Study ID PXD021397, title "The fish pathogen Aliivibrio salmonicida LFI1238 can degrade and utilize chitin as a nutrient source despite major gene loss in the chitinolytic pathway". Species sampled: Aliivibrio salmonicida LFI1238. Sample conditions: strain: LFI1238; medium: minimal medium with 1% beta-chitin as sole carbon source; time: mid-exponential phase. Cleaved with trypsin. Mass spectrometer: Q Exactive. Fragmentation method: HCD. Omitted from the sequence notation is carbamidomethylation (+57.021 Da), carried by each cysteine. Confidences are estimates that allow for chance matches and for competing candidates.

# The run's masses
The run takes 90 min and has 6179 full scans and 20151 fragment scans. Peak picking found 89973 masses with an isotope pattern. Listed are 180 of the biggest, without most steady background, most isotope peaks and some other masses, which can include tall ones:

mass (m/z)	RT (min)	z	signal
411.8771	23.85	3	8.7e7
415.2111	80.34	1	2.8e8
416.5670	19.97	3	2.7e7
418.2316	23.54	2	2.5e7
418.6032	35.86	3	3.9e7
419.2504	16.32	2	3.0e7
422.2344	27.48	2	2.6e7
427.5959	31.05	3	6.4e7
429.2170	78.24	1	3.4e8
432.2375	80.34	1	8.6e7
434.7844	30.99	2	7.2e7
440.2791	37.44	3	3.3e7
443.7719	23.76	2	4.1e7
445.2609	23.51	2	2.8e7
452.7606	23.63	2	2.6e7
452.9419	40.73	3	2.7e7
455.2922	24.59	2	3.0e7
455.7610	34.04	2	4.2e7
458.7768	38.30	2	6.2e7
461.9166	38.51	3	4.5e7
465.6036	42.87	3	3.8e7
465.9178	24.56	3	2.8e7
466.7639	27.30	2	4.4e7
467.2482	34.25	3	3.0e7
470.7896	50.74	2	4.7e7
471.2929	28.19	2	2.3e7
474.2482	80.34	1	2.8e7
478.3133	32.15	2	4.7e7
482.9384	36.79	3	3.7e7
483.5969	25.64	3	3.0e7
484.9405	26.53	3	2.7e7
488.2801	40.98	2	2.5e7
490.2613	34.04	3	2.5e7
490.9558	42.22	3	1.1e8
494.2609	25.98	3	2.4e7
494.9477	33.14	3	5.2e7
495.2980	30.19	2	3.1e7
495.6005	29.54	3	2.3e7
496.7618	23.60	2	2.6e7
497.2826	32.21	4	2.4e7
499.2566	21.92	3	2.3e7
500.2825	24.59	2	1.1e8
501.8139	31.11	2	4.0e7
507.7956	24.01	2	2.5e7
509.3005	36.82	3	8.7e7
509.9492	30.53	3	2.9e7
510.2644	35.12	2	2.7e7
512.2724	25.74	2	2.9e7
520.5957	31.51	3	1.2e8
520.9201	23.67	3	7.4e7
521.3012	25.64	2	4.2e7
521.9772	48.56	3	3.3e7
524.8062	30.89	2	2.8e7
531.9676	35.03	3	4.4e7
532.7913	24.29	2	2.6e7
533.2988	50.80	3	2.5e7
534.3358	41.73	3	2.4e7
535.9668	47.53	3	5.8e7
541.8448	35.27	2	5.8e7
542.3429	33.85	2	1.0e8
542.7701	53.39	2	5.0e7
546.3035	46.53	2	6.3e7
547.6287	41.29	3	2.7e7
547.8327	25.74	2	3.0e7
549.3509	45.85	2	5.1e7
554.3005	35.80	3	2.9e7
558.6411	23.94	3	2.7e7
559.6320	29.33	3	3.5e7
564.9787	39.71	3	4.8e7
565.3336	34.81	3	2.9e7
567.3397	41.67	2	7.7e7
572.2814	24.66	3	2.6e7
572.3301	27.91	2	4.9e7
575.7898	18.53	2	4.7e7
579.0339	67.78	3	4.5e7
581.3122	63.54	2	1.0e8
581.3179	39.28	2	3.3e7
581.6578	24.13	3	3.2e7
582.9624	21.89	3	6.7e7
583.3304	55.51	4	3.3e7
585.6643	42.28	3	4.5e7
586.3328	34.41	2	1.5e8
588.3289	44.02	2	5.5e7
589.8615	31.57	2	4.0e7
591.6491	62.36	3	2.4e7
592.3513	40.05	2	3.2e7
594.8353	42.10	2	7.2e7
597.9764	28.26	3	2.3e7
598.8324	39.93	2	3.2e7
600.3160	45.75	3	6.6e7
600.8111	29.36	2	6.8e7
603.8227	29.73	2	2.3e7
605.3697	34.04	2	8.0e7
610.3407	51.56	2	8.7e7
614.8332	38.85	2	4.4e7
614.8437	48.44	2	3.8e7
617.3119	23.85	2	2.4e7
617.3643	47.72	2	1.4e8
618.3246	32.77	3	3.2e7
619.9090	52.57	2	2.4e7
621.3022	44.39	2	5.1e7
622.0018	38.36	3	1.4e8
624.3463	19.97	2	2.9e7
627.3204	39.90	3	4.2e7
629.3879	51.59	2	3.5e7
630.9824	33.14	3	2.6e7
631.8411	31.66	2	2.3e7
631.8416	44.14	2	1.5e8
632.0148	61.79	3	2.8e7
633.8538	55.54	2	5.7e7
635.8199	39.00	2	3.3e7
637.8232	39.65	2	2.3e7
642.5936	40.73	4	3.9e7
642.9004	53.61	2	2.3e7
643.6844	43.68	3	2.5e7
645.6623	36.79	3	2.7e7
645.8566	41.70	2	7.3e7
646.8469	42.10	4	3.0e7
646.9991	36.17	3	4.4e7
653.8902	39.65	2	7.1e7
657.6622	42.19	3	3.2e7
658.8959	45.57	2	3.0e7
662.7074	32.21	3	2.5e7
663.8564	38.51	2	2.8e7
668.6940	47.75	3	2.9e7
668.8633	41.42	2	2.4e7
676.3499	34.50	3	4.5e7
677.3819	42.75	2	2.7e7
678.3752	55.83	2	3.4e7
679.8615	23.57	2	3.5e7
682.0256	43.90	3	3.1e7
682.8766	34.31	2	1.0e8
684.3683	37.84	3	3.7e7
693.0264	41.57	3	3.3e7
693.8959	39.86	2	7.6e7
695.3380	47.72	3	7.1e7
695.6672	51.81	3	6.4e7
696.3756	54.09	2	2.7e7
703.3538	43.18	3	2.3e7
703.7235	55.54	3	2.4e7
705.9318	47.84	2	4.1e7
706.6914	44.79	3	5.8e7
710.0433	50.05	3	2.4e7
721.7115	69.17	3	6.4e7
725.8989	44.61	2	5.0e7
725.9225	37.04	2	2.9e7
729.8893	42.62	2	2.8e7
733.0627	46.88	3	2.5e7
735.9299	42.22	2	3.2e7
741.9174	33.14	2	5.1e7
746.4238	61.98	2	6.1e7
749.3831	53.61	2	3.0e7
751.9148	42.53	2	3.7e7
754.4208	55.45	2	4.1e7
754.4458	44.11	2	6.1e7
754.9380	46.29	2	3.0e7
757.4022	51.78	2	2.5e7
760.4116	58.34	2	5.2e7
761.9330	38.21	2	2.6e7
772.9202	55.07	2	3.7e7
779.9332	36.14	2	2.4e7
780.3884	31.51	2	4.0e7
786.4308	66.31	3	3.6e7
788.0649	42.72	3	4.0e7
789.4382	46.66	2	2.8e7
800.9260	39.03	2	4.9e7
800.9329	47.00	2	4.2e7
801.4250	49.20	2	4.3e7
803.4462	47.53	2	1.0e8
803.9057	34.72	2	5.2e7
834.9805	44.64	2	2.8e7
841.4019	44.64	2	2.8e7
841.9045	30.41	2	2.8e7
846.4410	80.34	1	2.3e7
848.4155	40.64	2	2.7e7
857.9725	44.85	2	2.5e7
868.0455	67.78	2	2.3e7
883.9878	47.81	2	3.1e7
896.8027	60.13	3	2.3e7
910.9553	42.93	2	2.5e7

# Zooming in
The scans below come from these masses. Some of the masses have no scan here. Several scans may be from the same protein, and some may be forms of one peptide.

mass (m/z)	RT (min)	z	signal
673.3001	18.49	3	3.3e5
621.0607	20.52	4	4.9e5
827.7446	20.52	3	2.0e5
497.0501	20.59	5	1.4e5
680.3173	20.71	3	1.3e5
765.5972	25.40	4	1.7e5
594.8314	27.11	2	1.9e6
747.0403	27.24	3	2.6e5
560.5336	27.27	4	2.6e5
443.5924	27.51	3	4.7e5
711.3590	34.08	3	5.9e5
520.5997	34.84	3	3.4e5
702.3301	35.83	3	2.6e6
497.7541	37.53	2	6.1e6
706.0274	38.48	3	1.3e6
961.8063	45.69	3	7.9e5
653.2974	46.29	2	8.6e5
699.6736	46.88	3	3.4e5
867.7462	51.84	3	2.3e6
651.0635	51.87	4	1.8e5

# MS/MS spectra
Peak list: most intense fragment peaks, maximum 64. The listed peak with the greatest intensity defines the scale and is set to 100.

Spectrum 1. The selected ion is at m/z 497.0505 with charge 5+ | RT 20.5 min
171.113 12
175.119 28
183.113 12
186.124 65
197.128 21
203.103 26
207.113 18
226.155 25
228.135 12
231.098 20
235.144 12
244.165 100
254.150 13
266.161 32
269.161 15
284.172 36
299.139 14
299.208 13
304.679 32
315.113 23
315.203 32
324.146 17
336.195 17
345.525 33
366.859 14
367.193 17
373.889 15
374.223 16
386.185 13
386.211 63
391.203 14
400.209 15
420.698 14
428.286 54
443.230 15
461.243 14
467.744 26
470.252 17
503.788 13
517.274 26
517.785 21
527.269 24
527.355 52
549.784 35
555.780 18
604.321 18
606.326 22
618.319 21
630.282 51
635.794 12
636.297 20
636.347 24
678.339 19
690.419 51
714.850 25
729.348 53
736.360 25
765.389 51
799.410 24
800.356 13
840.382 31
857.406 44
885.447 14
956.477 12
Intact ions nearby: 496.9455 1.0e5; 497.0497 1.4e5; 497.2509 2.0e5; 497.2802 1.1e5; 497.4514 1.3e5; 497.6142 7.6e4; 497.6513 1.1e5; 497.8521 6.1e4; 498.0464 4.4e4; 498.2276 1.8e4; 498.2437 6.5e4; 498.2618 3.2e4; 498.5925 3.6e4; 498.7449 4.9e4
Candidate peptides:
1. LGKPTDKPNM[+15.9949]ICGPVQVCWHK: very high, 99%
Protein: Glutamate decarboxylase (gadB, B6EJL8)
Peak annotations:
729.35	y5
630.28	y4
857.41	y6
284.17	y2
549.78	b10^2
840.38	y6-NH3
714.85	b13^2
527.27	y8^2
315.11	internal-CGP
606.33	b11^2
555.78	y9^2
367.19	b10^3 M+1
470.25	y3
420.70	y6-NH3^2
366.86	b10^3
254.15	internal-GPV
299.21	b3
171.11	b2
956.48	y7
635.79	y10^2
Apparently also in the isolation window: HKEIGAYYVLAPK (3+), giving y2 244.17, b2 266.16, y3 315.20, y4 428.29, y5 527.36, b6 636.35, y6 690.42, b7 799.41

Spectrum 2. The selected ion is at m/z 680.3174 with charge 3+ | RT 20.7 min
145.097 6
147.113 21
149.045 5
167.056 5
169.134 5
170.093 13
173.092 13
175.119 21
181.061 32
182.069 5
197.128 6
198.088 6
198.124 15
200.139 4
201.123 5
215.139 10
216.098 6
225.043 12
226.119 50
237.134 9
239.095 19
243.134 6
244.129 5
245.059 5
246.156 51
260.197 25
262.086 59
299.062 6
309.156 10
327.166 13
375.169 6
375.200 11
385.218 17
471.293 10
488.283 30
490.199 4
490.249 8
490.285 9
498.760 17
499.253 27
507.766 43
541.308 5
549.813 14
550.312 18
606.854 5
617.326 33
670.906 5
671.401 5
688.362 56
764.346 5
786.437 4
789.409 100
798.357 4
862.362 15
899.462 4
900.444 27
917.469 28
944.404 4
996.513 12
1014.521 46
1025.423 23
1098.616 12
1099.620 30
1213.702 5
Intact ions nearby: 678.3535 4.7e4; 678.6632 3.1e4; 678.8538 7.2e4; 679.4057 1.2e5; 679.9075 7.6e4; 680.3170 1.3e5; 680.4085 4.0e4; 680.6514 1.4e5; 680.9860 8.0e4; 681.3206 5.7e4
Candidate peptides:
1. NM[+15.9949]IDKDEYPQTAELEAR: very high, 99%
Protein: Glutamate decarboxylase (gadB, B6EJL8)
Peak annotations:
789.41	y7
262.09	b2
688.36	y6
246.16	y2
226.12	internal-PQ
1014.52	y9
507.77	y9^2
617.33	y5
488.28	y4
917.47	y8
900.44	y8-NH3
499.25	y9-NH3^2
1025.42	b8
175.12	y1
498.76	y9-H2O^2
198.12	internal-PQ-CO
862.36	b7
327.17	internal-PQT
173.09	internal-TA
996.51	y9-H2O
375.20	y3
215.14	internal-EL-CO
309.16	internal-PQT-H2O
243.13	internal-EL
375.17	b3
145.10	internal-TA-CO
198.09	b2-CH4SO
245.06	b2-NH3
244.13	internal-DK
490.20	b4
899.46	y8-H2O
798.36	b7-CH4SO

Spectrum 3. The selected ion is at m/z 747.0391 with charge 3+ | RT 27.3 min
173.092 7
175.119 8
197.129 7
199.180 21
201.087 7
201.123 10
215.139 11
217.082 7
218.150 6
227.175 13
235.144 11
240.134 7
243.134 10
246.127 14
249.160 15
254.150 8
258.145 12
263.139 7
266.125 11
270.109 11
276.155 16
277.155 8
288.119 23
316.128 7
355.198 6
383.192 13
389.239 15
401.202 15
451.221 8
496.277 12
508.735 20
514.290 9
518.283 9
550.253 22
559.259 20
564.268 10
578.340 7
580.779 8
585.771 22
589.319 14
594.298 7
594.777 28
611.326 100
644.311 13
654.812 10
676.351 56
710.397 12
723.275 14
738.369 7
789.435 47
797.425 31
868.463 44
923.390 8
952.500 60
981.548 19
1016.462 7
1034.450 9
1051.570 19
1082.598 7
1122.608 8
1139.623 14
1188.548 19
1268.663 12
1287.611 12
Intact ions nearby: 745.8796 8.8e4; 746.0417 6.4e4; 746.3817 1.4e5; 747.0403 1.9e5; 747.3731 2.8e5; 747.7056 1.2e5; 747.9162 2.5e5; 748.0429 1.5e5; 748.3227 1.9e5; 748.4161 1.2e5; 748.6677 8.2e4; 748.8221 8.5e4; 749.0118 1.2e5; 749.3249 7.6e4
Candidate peptides:
1. KIHQACYDTAVYLSAEIEK: very high, 99%
Protein: Glutamate decarboxylase (gadB, B6EJL8)
Peak annotations:
952.50	y8
676.35	y6
789.44	y7
594.78	b10^2
288.12	internal-DTA
585.77	b10-H2O^2
550.25	b9-H2O^2
559.26	b9^2
508.74	b8^2
1051.57	y9
1188.55	b10
276.16	y2
389.24	y3
249.16	internal-YL-CO
401.20	internal-LSAE
589.32	y5
644.31	b11^2
258.15	y2-H2O
1287.61	b11
270.11	internal-DTA-H2O
235.14	internal-VY-CO
266.13	internal-HQ
215.14	internal-EI-CO
201.12	internal-LS
243.13	internal-EI
518.28	y4
277.16	internal-YL
1122.61	y10
451.22	b7^2
201.09	internal-AE
578.34	b5
173.09	internal-TA
738.37	b6
217.08	internal-DT
1016.46	b8
263.14	internal-VY

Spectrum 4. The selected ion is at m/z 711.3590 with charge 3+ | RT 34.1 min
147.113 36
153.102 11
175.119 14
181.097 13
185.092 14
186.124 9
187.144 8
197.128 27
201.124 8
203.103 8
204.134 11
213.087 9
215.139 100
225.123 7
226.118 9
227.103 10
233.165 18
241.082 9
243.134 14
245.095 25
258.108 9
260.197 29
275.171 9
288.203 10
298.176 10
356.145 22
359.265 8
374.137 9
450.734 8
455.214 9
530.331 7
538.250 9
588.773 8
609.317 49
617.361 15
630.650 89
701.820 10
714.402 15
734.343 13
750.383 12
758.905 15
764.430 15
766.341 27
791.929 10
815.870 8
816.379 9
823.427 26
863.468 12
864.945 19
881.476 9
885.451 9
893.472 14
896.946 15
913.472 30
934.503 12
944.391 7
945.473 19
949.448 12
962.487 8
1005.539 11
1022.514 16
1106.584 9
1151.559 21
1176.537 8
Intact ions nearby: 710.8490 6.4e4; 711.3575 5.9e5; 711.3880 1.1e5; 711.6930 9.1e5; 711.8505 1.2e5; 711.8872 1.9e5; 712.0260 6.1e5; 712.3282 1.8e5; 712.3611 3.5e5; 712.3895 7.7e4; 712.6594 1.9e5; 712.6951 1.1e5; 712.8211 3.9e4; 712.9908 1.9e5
Candidate peptides:
1. EIPM[+15.9949]EGDRLIM[+15.9949]TPEEVIK: very high, 99%
Protein: Glutamate decarboxylase (gadB, B6EJL8)
Peak annotations:
215.14	a2
630.65	y16^3
147.11	y1
913.47	y16-CH4SO^2
260.20	y2
823.43	y14^2
356.15	internal-PEE
864.95	y15-CH4SO^2
945.47	y16^2
896.95	y15^2
714.40	y6
758.91	y13^2
243.13	b2
374.14	internal-PM[+15.9949]E
455.21	internal-PEEV
1106.58	b10-CH4SO
359.27	y3
962.49	y8
225.12	b2-H2O
Apparently also in the isolation window: AAQEEEFSLELR (2+), giving y1 175.12, y2 288.20, y4 530.33, y5 617.36, y6 764.43, y7 893.47, y8 1022.51, y9 1151.56

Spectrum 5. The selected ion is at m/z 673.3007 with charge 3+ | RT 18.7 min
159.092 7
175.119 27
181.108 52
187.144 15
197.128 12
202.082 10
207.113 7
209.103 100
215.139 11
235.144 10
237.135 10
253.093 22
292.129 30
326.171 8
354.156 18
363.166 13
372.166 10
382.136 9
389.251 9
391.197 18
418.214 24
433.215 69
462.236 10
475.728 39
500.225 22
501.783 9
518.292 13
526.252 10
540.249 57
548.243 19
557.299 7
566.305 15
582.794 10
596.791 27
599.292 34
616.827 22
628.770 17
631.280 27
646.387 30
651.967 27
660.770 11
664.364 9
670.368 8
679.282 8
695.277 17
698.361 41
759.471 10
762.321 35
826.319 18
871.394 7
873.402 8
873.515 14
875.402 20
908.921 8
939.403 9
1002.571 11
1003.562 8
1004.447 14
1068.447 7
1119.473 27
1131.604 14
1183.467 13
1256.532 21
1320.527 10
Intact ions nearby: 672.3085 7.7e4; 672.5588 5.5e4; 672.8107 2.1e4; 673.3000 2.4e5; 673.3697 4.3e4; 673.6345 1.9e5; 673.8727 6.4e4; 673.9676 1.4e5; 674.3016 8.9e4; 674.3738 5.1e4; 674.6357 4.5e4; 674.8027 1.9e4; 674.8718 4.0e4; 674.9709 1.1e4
Candidate peptides:
1. HAYQVVHDELMM[+15.9949]DGNSR: low, 55%
2. HAYQVVHDELM[+15.9949]MDGNSR: low, 40%
Protein: Glutamate decarboxylase (gadB, B6EJL8)
Peak annotations for the first candidate:
209.10	b2
433.22	y4
540.25	b9^2
181.11	a2
698.36	b6
475.73	b8^2
762.32	y7-CH4SO
599.29	b5
292.13	internal-YQ
1119.47	y10-CH4SO
631.28	y6-CH4SO
596.79	b10^2
651.97	parent-CH4SO^3
175.12	y1
418.21	b7^2
253.09	internal-HD
500.23	b4
1256.53	y11-CH4SO
875.40	y8-CH4SO
548.24	y5
354.16	b3-H2O
826.32	y7
391.20	internal-YQV
628.77	y11-CH4SO^2
695.28	y6
1004.45	y9-CH4SO
1183.47	y10
363.17	internal-AYQ
660.77	y11^2
372.17	b3
462.24	internal-AYQV
1320.53	y11
237.14	internal-VH
202.08	internal-NS
939.40	y8
382.14	internal-HDE
670.37	a6
1068.45	y9

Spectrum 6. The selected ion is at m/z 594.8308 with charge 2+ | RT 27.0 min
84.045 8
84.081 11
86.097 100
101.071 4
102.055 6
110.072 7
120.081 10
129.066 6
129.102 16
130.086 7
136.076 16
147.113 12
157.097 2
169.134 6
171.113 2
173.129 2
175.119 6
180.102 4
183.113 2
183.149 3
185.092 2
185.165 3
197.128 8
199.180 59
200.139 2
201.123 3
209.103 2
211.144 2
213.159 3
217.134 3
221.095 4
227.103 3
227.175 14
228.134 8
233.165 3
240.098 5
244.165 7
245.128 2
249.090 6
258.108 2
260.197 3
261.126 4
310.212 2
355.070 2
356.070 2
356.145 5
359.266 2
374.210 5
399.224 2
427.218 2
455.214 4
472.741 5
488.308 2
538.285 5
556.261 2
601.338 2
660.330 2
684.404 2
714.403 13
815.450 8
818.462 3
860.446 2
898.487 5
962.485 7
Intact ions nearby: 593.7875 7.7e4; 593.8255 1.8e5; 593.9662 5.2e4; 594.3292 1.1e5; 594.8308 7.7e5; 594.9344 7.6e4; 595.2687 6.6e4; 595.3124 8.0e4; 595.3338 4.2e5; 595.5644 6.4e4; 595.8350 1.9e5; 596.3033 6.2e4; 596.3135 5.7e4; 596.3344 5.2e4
Relative to scan 4, this peptide measures about 943.41 Da lighter. Recurring here: scan 4's y1, y2, y3, y6 and y8.
Candidate peptides:
1. LIM[+15.9949]TPEEVIK: very high, 99%
Protein: Glutamate decarboxylase (gadB, B6EJL8)
Peak annotations:
86.10	Imm-L/I
199.18	a2
129.10	y1-H2O
227.18	b2
714.40	y6
147.11	y1
84.08	Imm-K-NH3
815.45	y7
84.05	Imm-E-H2O
130.09	y1-NH3
962.49	y8
102.06	Imm-E
249.09	internal-M[+15.9949]T
356.15	internal-PEE
472.74	y8-H2O^2
898.49	y8-CH4SO
374.21	b3
538.29	y9^2
455.21	internal-PEEV
261.13	internal-IM[+15.9949]
221.10	internal-M[+15.9949]T-CO
260.20	y2
185.17	internal-VI-CO
227.10	internal-PE
213.16	internal-VI
488.31	y4
399.22	y7-H2O^2
310.21	b3-CH4SO
359.27	y3

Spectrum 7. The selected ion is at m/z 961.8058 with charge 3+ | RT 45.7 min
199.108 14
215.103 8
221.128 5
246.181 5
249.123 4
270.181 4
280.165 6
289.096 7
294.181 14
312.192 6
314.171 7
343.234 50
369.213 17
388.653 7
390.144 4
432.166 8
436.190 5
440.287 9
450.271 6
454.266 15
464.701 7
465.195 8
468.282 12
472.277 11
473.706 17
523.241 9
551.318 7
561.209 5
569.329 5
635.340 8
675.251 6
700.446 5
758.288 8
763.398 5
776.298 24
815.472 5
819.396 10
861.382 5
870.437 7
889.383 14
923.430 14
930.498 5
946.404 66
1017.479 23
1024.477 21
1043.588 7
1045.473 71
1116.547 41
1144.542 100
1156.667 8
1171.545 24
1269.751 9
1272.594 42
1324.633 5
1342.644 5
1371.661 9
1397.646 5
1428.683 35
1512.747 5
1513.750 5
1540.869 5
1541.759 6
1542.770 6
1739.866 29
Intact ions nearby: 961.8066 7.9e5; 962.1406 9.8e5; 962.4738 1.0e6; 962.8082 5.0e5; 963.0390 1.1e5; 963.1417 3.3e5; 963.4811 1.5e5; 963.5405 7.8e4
Candidate peptides:
1. RCDENTIGVVPTLGVTFTCQYEPVK: very high, 99%
Protein: Glutamate decarboxylase (gadB, B6EJL8)
Peak annotations:
1144.54	b10
1045.47	b9
946.40	b8
343.23	y3
1272.59	y10
1116.55	a10
1428.68	y12
1739.87	y15
1171.55	y9
776.30	b6
1017.48	a9
1024.48	y8
473.71	b8^2
369.21	internal-PTLG
454.27	y4-H2O
923.43	y7
199.11	internal-PT
889.38	b7
294.18	internal-PTL-H2O
468.28	internal-PTLGV
472.28	y4
523.24	b9^2
1371.66	y11
758.29	b6-H2O
432.17	b3
465.20	b8-NH3^2
635.34	y5
464.70	b8-H2O^2
289.10	internal-CQ
388.65	b6^2
870.44	y15^2
675.25	b5
1542.77	y13 M+1
312.19	internal-PTL
1541.76	y13
763.40	y6
569.33	internal-PTLGVT
1342.64	b12
221.13	internal-TF-CO
1324.63	b12-H2O
246.18	y2
436.19	b7-H2O^2
1513.75	b14 M+1
561.21	b4
1512.75	b14
249.12	internal-TF
390.14	internal-TCQ
270.18	internal-IGV

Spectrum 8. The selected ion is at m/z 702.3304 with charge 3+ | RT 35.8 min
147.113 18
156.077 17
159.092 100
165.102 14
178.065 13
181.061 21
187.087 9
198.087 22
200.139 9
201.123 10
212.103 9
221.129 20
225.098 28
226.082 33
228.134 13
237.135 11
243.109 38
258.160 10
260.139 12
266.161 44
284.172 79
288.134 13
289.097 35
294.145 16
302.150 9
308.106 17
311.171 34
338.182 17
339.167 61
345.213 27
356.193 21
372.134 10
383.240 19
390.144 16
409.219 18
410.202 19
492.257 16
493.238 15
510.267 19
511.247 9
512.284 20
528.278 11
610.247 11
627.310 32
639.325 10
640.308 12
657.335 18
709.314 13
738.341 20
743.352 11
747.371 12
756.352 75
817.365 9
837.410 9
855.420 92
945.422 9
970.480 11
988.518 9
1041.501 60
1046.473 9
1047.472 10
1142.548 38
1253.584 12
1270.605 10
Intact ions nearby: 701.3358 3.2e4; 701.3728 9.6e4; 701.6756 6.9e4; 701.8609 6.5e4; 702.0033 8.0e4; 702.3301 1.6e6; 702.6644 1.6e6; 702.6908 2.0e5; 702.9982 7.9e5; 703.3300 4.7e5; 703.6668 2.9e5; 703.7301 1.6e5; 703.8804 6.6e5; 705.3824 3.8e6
Candidate peptides:
1. QNLATFCQTWVEDEVHK: very high, 99%
Protein: Glutamate decarboxylase (gadB, B6EJL8)
Peak annotations:
159.09	Imm-W
855.42	y7
284.17	y2
756.35	y6
339.17	b3-NH3
1041.50	y8
266.16	y2-H2O
243.11	b2
1142.55	y9
289.10	internal-CQ
226.08	b2-NH3
627.31	y5
225.10	b2-H2O
356.19	b3
738.34	y6-H2O
512.28	y4
510.27	b5-H2O
383.24	y3
410.20	b4-NH3
657.34	b6-H2O
409.22	b4-H2O
147.11	y1
338.18	b3-H2O
308.11	internal-FC
390.14	internal-CQT
228.13	internal-NL
288.13	internal-TW
260.14	internal-TW-CO
1253.58	y10-NH3
237.14	internal-VH
528.28	b5
372.13	internal-CQT-H2O
1047.47	b9-H2O M+1
1270.61	y10
1046.47	b9-H2O
511.25	b5-NH3
200.14	internal-NL-CO
945.42	b8-H2O
837.41	y7-H2O
817.37	b7-H2O
Apparently also in the isolation window: RPEVM[+15.9949]GGIGGFGALCELPTK (3+), giving y3 345.21, b7 743.35, y6 747.37, b10 970.48, y9 988.52

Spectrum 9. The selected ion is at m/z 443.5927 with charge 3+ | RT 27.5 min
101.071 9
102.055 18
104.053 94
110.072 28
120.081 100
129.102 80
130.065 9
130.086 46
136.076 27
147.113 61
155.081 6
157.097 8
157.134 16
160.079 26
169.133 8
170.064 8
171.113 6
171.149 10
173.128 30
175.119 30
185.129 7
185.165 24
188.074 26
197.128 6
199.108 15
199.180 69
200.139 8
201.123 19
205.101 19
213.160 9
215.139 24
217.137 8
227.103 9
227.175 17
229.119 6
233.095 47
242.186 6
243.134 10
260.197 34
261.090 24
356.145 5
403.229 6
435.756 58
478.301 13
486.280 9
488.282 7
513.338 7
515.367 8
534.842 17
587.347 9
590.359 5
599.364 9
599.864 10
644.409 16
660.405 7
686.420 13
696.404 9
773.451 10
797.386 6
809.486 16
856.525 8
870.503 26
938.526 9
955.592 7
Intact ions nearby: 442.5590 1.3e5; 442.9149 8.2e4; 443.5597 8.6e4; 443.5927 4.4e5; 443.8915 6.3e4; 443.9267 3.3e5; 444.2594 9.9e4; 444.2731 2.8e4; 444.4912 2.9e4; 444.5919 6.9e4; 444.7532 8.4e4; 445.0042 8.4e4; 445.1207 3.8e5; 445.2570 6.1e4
Candidate peptides:
1. LIMTPEEVIKR: very high, 99%
Protein: Glutamate decarboxylase (gadB, B6EJL8)
Peak annotations:
104.05	Imm-M
199.18	a2
435.76	y7^2
175.12	y1
870.50	y7
102.06	Imm-E
227.18	b2
644.41	y5
773.45	y6
486.28	y8^2
515.37	y4
200.14	y3-NH3^2
356.15	internal-PEE

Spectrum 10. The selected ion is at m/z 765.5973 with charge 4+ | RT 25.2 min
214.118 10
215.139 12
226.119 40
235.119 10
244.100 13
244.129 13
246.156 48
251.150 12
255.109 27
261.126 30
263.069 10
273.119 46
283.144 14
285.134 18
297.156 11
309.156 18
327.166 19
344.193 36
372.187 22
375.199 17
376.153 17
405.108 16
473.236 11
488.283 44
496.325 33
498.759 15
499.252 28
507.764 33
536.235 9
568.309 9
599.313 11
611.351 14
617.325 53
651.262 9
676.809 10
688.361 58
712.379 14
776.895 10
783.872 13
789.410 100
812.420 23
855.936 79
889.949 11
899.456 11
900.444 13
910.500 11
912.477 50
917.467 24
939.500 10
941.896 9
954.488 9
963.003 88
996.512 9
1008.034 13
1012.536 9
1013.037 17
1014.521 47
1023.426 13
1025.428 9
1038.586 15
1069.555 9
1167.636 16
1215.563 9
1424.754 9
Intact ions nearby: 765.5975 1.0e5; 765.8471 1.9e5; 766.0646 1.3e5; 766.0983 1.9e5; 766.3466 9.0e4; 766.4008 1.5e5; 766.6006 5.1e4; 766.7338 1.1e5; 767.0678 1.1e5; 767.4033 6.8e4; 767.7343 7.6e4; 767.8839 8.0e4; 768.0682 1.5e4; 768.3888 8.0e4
Relative to scan 2, the neutral mass is about 1020.43 Da heavier. Shared peaks include scan 2's y3, y4, y5, y6, y7, y8, y9 and y9^2.
Candidate peptides:
1. LM[+15.9949]DECIDKNM[+15.9949]IDKDEYPQTAELEAR: high, 90%
Protein: Glutamate decarboxylase (gadB, B6EJL8)
Peak annotations:
789.41	y7
688.36	y6
617.33	y5
246.16	y2
1014.52	y9
488.28	y4
507.76	y9^2
261.13	b2
499.25	y9-NH3^2
917.47	y8
327.17	internal-PQT
309.16	internal-PQT-H2O
375.20	y3
376.15	b3
405.11	internal-DEC
498.76	y9-H2O^2
1023.43	b16^2
900.44	y8-NH3
899.46	y8-H2O
599.31	y5-H2O
536.24	internal-KDEY
941.90	b15^2
996.51	y9-H2O
Apparently also in the isolation window: GTNVTISAEGAQEKEAVDHLVK (3+), giving b3 273.12, b4 372.19, b5 473.24, y4 496.33, y5 611.35, y8 910.50, y10 1167.64

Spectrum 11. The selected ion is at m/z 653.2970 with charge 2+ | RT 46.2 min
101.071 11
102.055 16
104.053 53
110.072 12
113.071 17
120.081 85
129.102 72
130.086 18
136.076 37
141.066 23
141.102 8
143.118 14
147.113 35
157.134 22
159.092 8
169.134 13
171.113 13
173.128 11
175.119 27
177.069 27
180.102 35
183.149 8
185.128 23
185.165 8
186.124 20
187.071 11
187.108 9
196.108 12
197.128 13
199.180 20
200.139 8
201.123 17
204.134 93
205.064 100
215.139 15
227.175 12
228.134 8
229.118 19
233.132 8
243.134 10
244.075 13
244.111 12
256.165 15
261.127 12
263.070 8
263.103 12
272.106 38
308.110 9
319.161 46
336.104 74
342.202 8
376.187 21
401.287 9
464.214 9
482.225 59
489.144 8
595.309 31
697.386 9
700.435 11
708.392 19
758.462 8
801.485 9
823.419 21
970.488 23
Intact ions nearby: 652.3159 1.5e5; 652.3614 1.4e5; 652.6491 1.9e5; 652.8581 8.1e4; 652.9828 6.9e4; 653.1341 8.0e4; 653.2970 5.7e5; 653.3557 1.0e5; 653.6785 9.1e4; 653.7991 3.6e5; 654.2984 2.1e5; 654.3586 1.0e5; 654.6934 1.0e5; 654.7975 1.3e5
Candidate peptides:
1. M[+15.9949]GMFDIIYDGK: very high, 98%
Protein: Glutamate decarboxylase (gadB, B6EJL8)
Peak annotations:
205.06	b2
204.13	y2
120.08	Imm-F
336.10	b3
129.10	y1-H2O
482.23	y4
104.05	Imm-M
319.16	y3
272.11	b3-CH4SO
136.08	Imm-Y
147.11	y1
595.31	y5
177.07	a2
141.07	b2-CH4SO
970.49	y8
823.42	y7
376.19	internal-FDI
199.18	internal-II-CO
186.12	y2-H2O
229.12	internal-DI
708.39	y6
130.09	y1-NH3
201.12	internal-DI-CO
227.18	internal-II
263.10	internal-FD
187.11	y2-NH3
308.11	a3
464.21	y4-H2O
342.20	internal-DII

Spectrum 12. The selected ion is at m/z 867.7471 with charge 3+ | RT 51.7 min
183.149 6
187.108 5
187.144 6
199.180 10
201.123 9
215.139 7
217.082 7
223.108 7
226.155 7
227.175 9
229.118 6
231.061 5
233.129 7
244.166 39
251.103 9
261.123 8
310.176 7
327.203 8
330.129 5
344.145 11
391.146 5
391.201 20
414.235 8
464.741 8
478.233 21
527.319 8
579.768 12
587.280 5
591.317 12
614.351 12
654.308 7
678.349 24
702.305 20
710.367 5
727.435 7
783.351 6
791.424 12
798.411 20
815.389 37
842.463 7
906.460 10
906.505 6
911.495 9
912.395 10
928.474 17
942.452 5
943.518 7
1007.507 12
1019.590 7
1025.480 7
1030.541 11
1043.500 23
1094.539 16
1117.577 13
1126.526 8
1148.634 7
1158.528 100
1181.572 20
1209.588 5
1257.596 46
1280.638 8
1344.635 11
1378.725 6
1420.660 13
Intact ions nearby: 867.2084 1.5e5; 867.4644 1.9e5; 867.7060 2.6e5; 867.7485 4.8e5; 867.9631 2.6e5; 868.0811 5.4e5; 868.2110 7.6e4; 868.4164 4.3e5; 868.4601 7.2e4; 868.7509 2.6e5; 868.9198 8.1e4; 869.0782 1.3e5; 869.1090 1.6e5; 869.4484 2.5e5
Candidate peptides:
1. DTVRDDLLDDVYSSTDLSLSM[+15.9949]PK: very high, 99%
Protein: Glutamate decarboxylase (gadB, B6EJL8)
Peak annotations:
1158.53	b10
1257.60	b11
244.17	y2
815.39	b7
678.35	y6
1043.50	b9
478.23	y4
702.31	b6
391.20	y3
1181.57	y11
928.47	b8
1094.54	y10
1420.66	b12
1117.58	y11-CH4SO
614.35	y6-CH4SO
1007.51	y9
579.77	b10^2
591.32	y5
344.15	internal-DDL
1344.64	y12
1030.54	y10-CH4SO
199.18	internal-LL-CO
906.46	y8
251.10	internal-YS
227.18	internal-LL
201.12	internal-TV
1280.64	y12-CH4SO
414.24	y4-CH4SO
327.20	y3-CH4SO
464.74	b8^2
527.32	y5-CH4SO
223.11	internal-YS-CO
842.46	y8-CH4SO
727.44	y7-CH4SO
226.16	y2-H2O
217.08	b2
229.12	internal-DL
391.15	internal-SSTD
231.06	internal-DD
587.28	b5
330.13	internal-DDV

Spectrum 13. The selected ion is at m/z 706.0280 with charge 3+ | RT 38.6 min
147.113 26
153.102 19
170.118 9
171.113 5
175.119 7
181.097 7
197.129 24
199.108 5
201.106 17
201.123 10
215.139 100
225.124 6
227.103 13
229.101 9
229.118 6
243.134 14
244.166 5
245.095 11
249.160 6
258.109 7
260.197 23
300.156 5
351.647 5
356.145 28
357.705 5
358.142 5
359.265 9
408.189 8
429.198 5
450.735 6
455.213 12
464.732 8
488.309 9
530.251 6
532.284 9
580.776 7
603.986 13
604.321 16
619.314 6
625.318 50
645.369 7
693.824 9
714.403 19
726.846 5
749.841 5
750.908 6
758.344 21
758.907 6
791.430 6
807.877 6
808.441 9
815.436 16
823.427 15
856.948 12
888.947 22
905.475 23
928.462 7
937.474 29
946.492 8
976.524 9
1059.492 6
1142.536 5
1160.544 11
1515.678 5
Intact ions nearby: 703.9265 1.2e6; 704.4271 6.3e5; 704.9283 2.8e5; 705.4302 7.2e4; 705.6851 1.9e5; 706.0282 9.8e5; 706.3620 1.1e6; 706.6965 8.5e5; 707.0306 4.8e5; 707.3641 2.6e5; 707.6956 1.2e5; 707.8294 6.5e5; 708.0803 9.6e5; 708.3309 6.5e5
Relative to scan 4, this peptide measures about 15.99 Da lighter. Shared peaks include scan 4's b2, y1, y2, y3 and y6. Moved by the same mass, divided by the ion's charge: that scan's y8 to 946.49, y13^2 to 750.91, y15^2 to 888.95, y16^2 to 937.47, y16^3 to 625.32.
Candidate peptides:
1. EIPM[+15.9949]EGDRLIMTPEEVIK: high, 85%
2. EIPMEGDRLIM[+15.9949]TPEEVIK: very low, 10%
Protein: Glutamate decarboxylase (gadB, B6EJL8)
Peak annotations for the first candidate:
215.14	a2
625.32	y16^3
937.47	y16^2
356.15	internal-PEE
147.11	y1
260.20	y2
905.48	y16-CH4SO^2
888.95	y15^2
714.40	y6
243.13	b2
856.95	y15-CH4SO^2
455.21	internal-PEEV
488.31	y4
359.27	y3
946.49	y8
928.46	y16-H2O^2
225.12	b2-H2O
750.91	y13^2
357.71	y6^2

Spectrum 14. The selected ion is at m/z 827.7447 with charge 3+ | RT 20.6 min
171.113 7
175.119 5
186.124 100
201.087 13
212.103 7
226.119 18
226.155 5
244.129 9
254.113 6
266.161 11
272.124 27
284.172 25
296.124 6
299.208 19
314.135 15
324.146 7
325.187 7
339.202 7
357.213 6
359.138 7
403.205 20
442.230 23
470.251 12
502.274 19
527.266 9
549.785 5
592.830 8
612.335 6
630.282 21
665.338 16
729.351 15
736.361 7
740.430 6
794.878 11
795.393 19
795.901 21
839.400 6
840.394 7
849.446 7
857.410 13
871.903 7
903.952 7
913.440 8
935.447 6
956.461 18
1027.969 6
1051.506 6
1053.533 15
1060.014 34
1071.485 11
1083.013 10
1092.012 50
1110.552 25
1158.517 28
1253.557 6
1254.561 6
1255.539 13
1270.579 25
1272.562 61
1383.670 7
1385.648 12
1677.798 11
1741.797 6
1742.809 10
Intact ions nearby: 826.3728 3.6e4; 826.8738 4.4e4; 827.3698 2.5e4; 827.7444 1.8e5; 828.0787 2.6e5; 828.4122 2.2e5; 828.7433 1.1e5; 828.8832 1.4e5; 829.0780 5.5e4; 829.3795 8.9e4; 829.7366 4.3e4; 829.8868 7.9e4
Same neutral mass as scan 1, in a different charge state and at about the same time. The peaks in common include that scan's b3, b10^2, y2, y3, y4, y5, y6 and y8^2.
Candidate peptides:
1. LGKPTDKPNM[+15.9949]ICGPVQVCWHK: very high, 99%
Protein: Glutamate decarboxylase (gadB, B6EJL8)
Peak annotations:
1092.01	y18^2
1060.01	y18-CH4SO^2
284.17	y2
1110.55	y9
1270.58	y10
442.23	internal-KPTD
630.28	y4
299.21	b3
1053.53	y8
729.35	y5
314.14	internal-PTD
857.41	y6
470.25	y3
266.16	y2-H2O
1677.80	y14-CH4SO
1742.81	y14 M+1
1083.01	y18-H2O^2
527.27	y8^2
171.11	b2
1383.67	y11
359.14	internal-PNM[+15.9949]
325.19	internal-PVQ
1254.56	y10-NH3 M+1
1741.80	y14
612.34	b6
1253.56	y10-NH3
296.12	internal-PTD-H2O
935.45	y15^2
740.43	b7
549.79	b10^2

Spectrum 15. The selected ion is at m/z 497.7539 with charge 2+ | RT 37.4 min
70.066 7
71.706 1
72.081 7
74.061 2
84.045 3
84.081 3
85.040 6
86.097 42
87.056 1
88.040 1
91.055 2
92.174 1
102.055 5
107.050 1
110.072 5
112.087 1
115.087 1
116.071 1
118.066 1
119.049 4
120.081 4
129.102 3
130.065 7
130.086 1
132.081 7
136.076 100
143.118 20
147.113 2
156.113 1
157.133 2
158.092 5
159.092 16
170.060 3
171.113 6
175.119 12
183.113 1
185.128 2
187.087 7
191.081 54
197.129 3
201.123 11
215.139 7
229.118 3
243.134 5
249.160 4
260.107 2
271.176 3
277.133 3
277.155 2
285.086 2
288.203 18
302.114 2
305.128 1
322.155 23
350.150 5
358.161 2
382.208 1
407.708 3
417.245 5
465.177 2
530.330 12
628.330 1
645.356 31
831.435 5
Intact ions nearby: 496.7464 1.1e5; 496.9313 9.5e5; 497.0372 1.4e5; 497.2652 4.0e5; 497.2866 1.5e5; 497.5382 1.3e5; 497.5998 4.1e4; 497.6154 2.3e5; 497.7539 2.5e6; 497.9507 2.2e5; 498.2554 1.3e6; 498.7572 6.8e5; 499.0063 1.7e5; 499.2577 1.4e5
Candidate peptides:
1. YWDIELR: very high, 99%
Protein: Glutamate decarboxylase (gadB, B6EJL8)
Peak annotations:
136.08	Imm-Y
86.10	Imm-L/I
645.36	y5
322.16	a2
288.20	y2
159.09	Imm-W
175.12	y1
530.33	y4
201.12	internal-DI-CO
215.14	internal-IE-CO
102.06	Imm-E
350.15	b2
417.25	y3
243.13	internal-IE
831.44	y6
158.09	y1-NH3
229.12	internal-DI
84.05	Imm-E-H2O
271.18	y2-NH3
407.71	y6-NH3^2
358.16	internal-DIE
465.18	b3
302.11	internal-WD
628.33	y5-NH3
88.04	Imm-D
112.09	Imm-R-NH3

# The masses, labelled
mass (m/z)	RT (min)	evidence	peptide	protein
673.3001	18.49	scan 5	HAYQVVHDELMM[+15.9949]DGNSR (site uncertain)	gadB
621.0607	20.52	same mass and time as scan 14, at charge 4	LGKPTDKPNM[+15.9949]ICGPVQVCWHK	gadB
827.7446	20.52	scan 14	LGKPTDKPNM[+15.9949]ICGPVQVCWHK	gadB
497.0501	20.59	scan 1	LGKPTDKPNM[+15.9949]ICGPVQVCWHK	gadB
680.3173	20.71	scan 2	NM[+15.9949]IDKDEYPQTAELEAR	gadB
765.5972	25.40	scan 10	LM[+15.9949]DECIDKNM[+15.9949]IDKDEYPQTAELEAR	gadB
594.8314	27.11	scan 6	LIM[+15.9949]TPEEVIK	gadB
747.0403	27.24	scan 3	KIHQACYDTAVYLSAEIEK	gadB
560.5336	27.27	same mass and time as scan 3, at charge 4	KIHQACYDTAVYLSAEIEK	gadB
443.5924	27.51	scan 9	LIMTPEEVIKR	gadB
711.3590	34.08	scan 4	EIPM[+15.9949]EGDRLIM[+15.9949]TPEEVIK	gadB
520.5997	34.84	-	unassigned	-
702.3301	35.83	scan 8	QNLATFCQTWVEDEVHK	gadB
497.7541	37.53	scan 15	YWDIELR	gadB
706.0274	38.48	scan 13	EIPM[+15.9949]EGDRLIMTPEEVIK (site uncertain)	gadB
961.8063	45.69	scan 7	RCDENTIGVVPTLGVTFTCQYEPVK	gadB
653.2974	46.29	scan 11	M[+15.9949]GMFDIIYDGK	gadB
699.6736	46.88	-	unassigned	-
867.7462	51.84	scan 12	DTVRDDLLDDVYSSTDLSLSM[+15.9949]PK	gadB
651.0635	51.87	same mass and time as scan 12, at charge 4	DTVRDDLLDDVYSSTDLSLSM[+15.9949]PK	gadB

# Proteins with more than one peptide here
- Scans 1, 2, 3, 4, 5, 6, 7, 8, 9, 10, 11, 12, 13, 14 and 15: 13 peptides of Glutamate decarboxylase (gadB, B6EJL8). These scans cover residues 7-29, 41-99, 146-166, 170-219 and 339-368 of its 464 residues.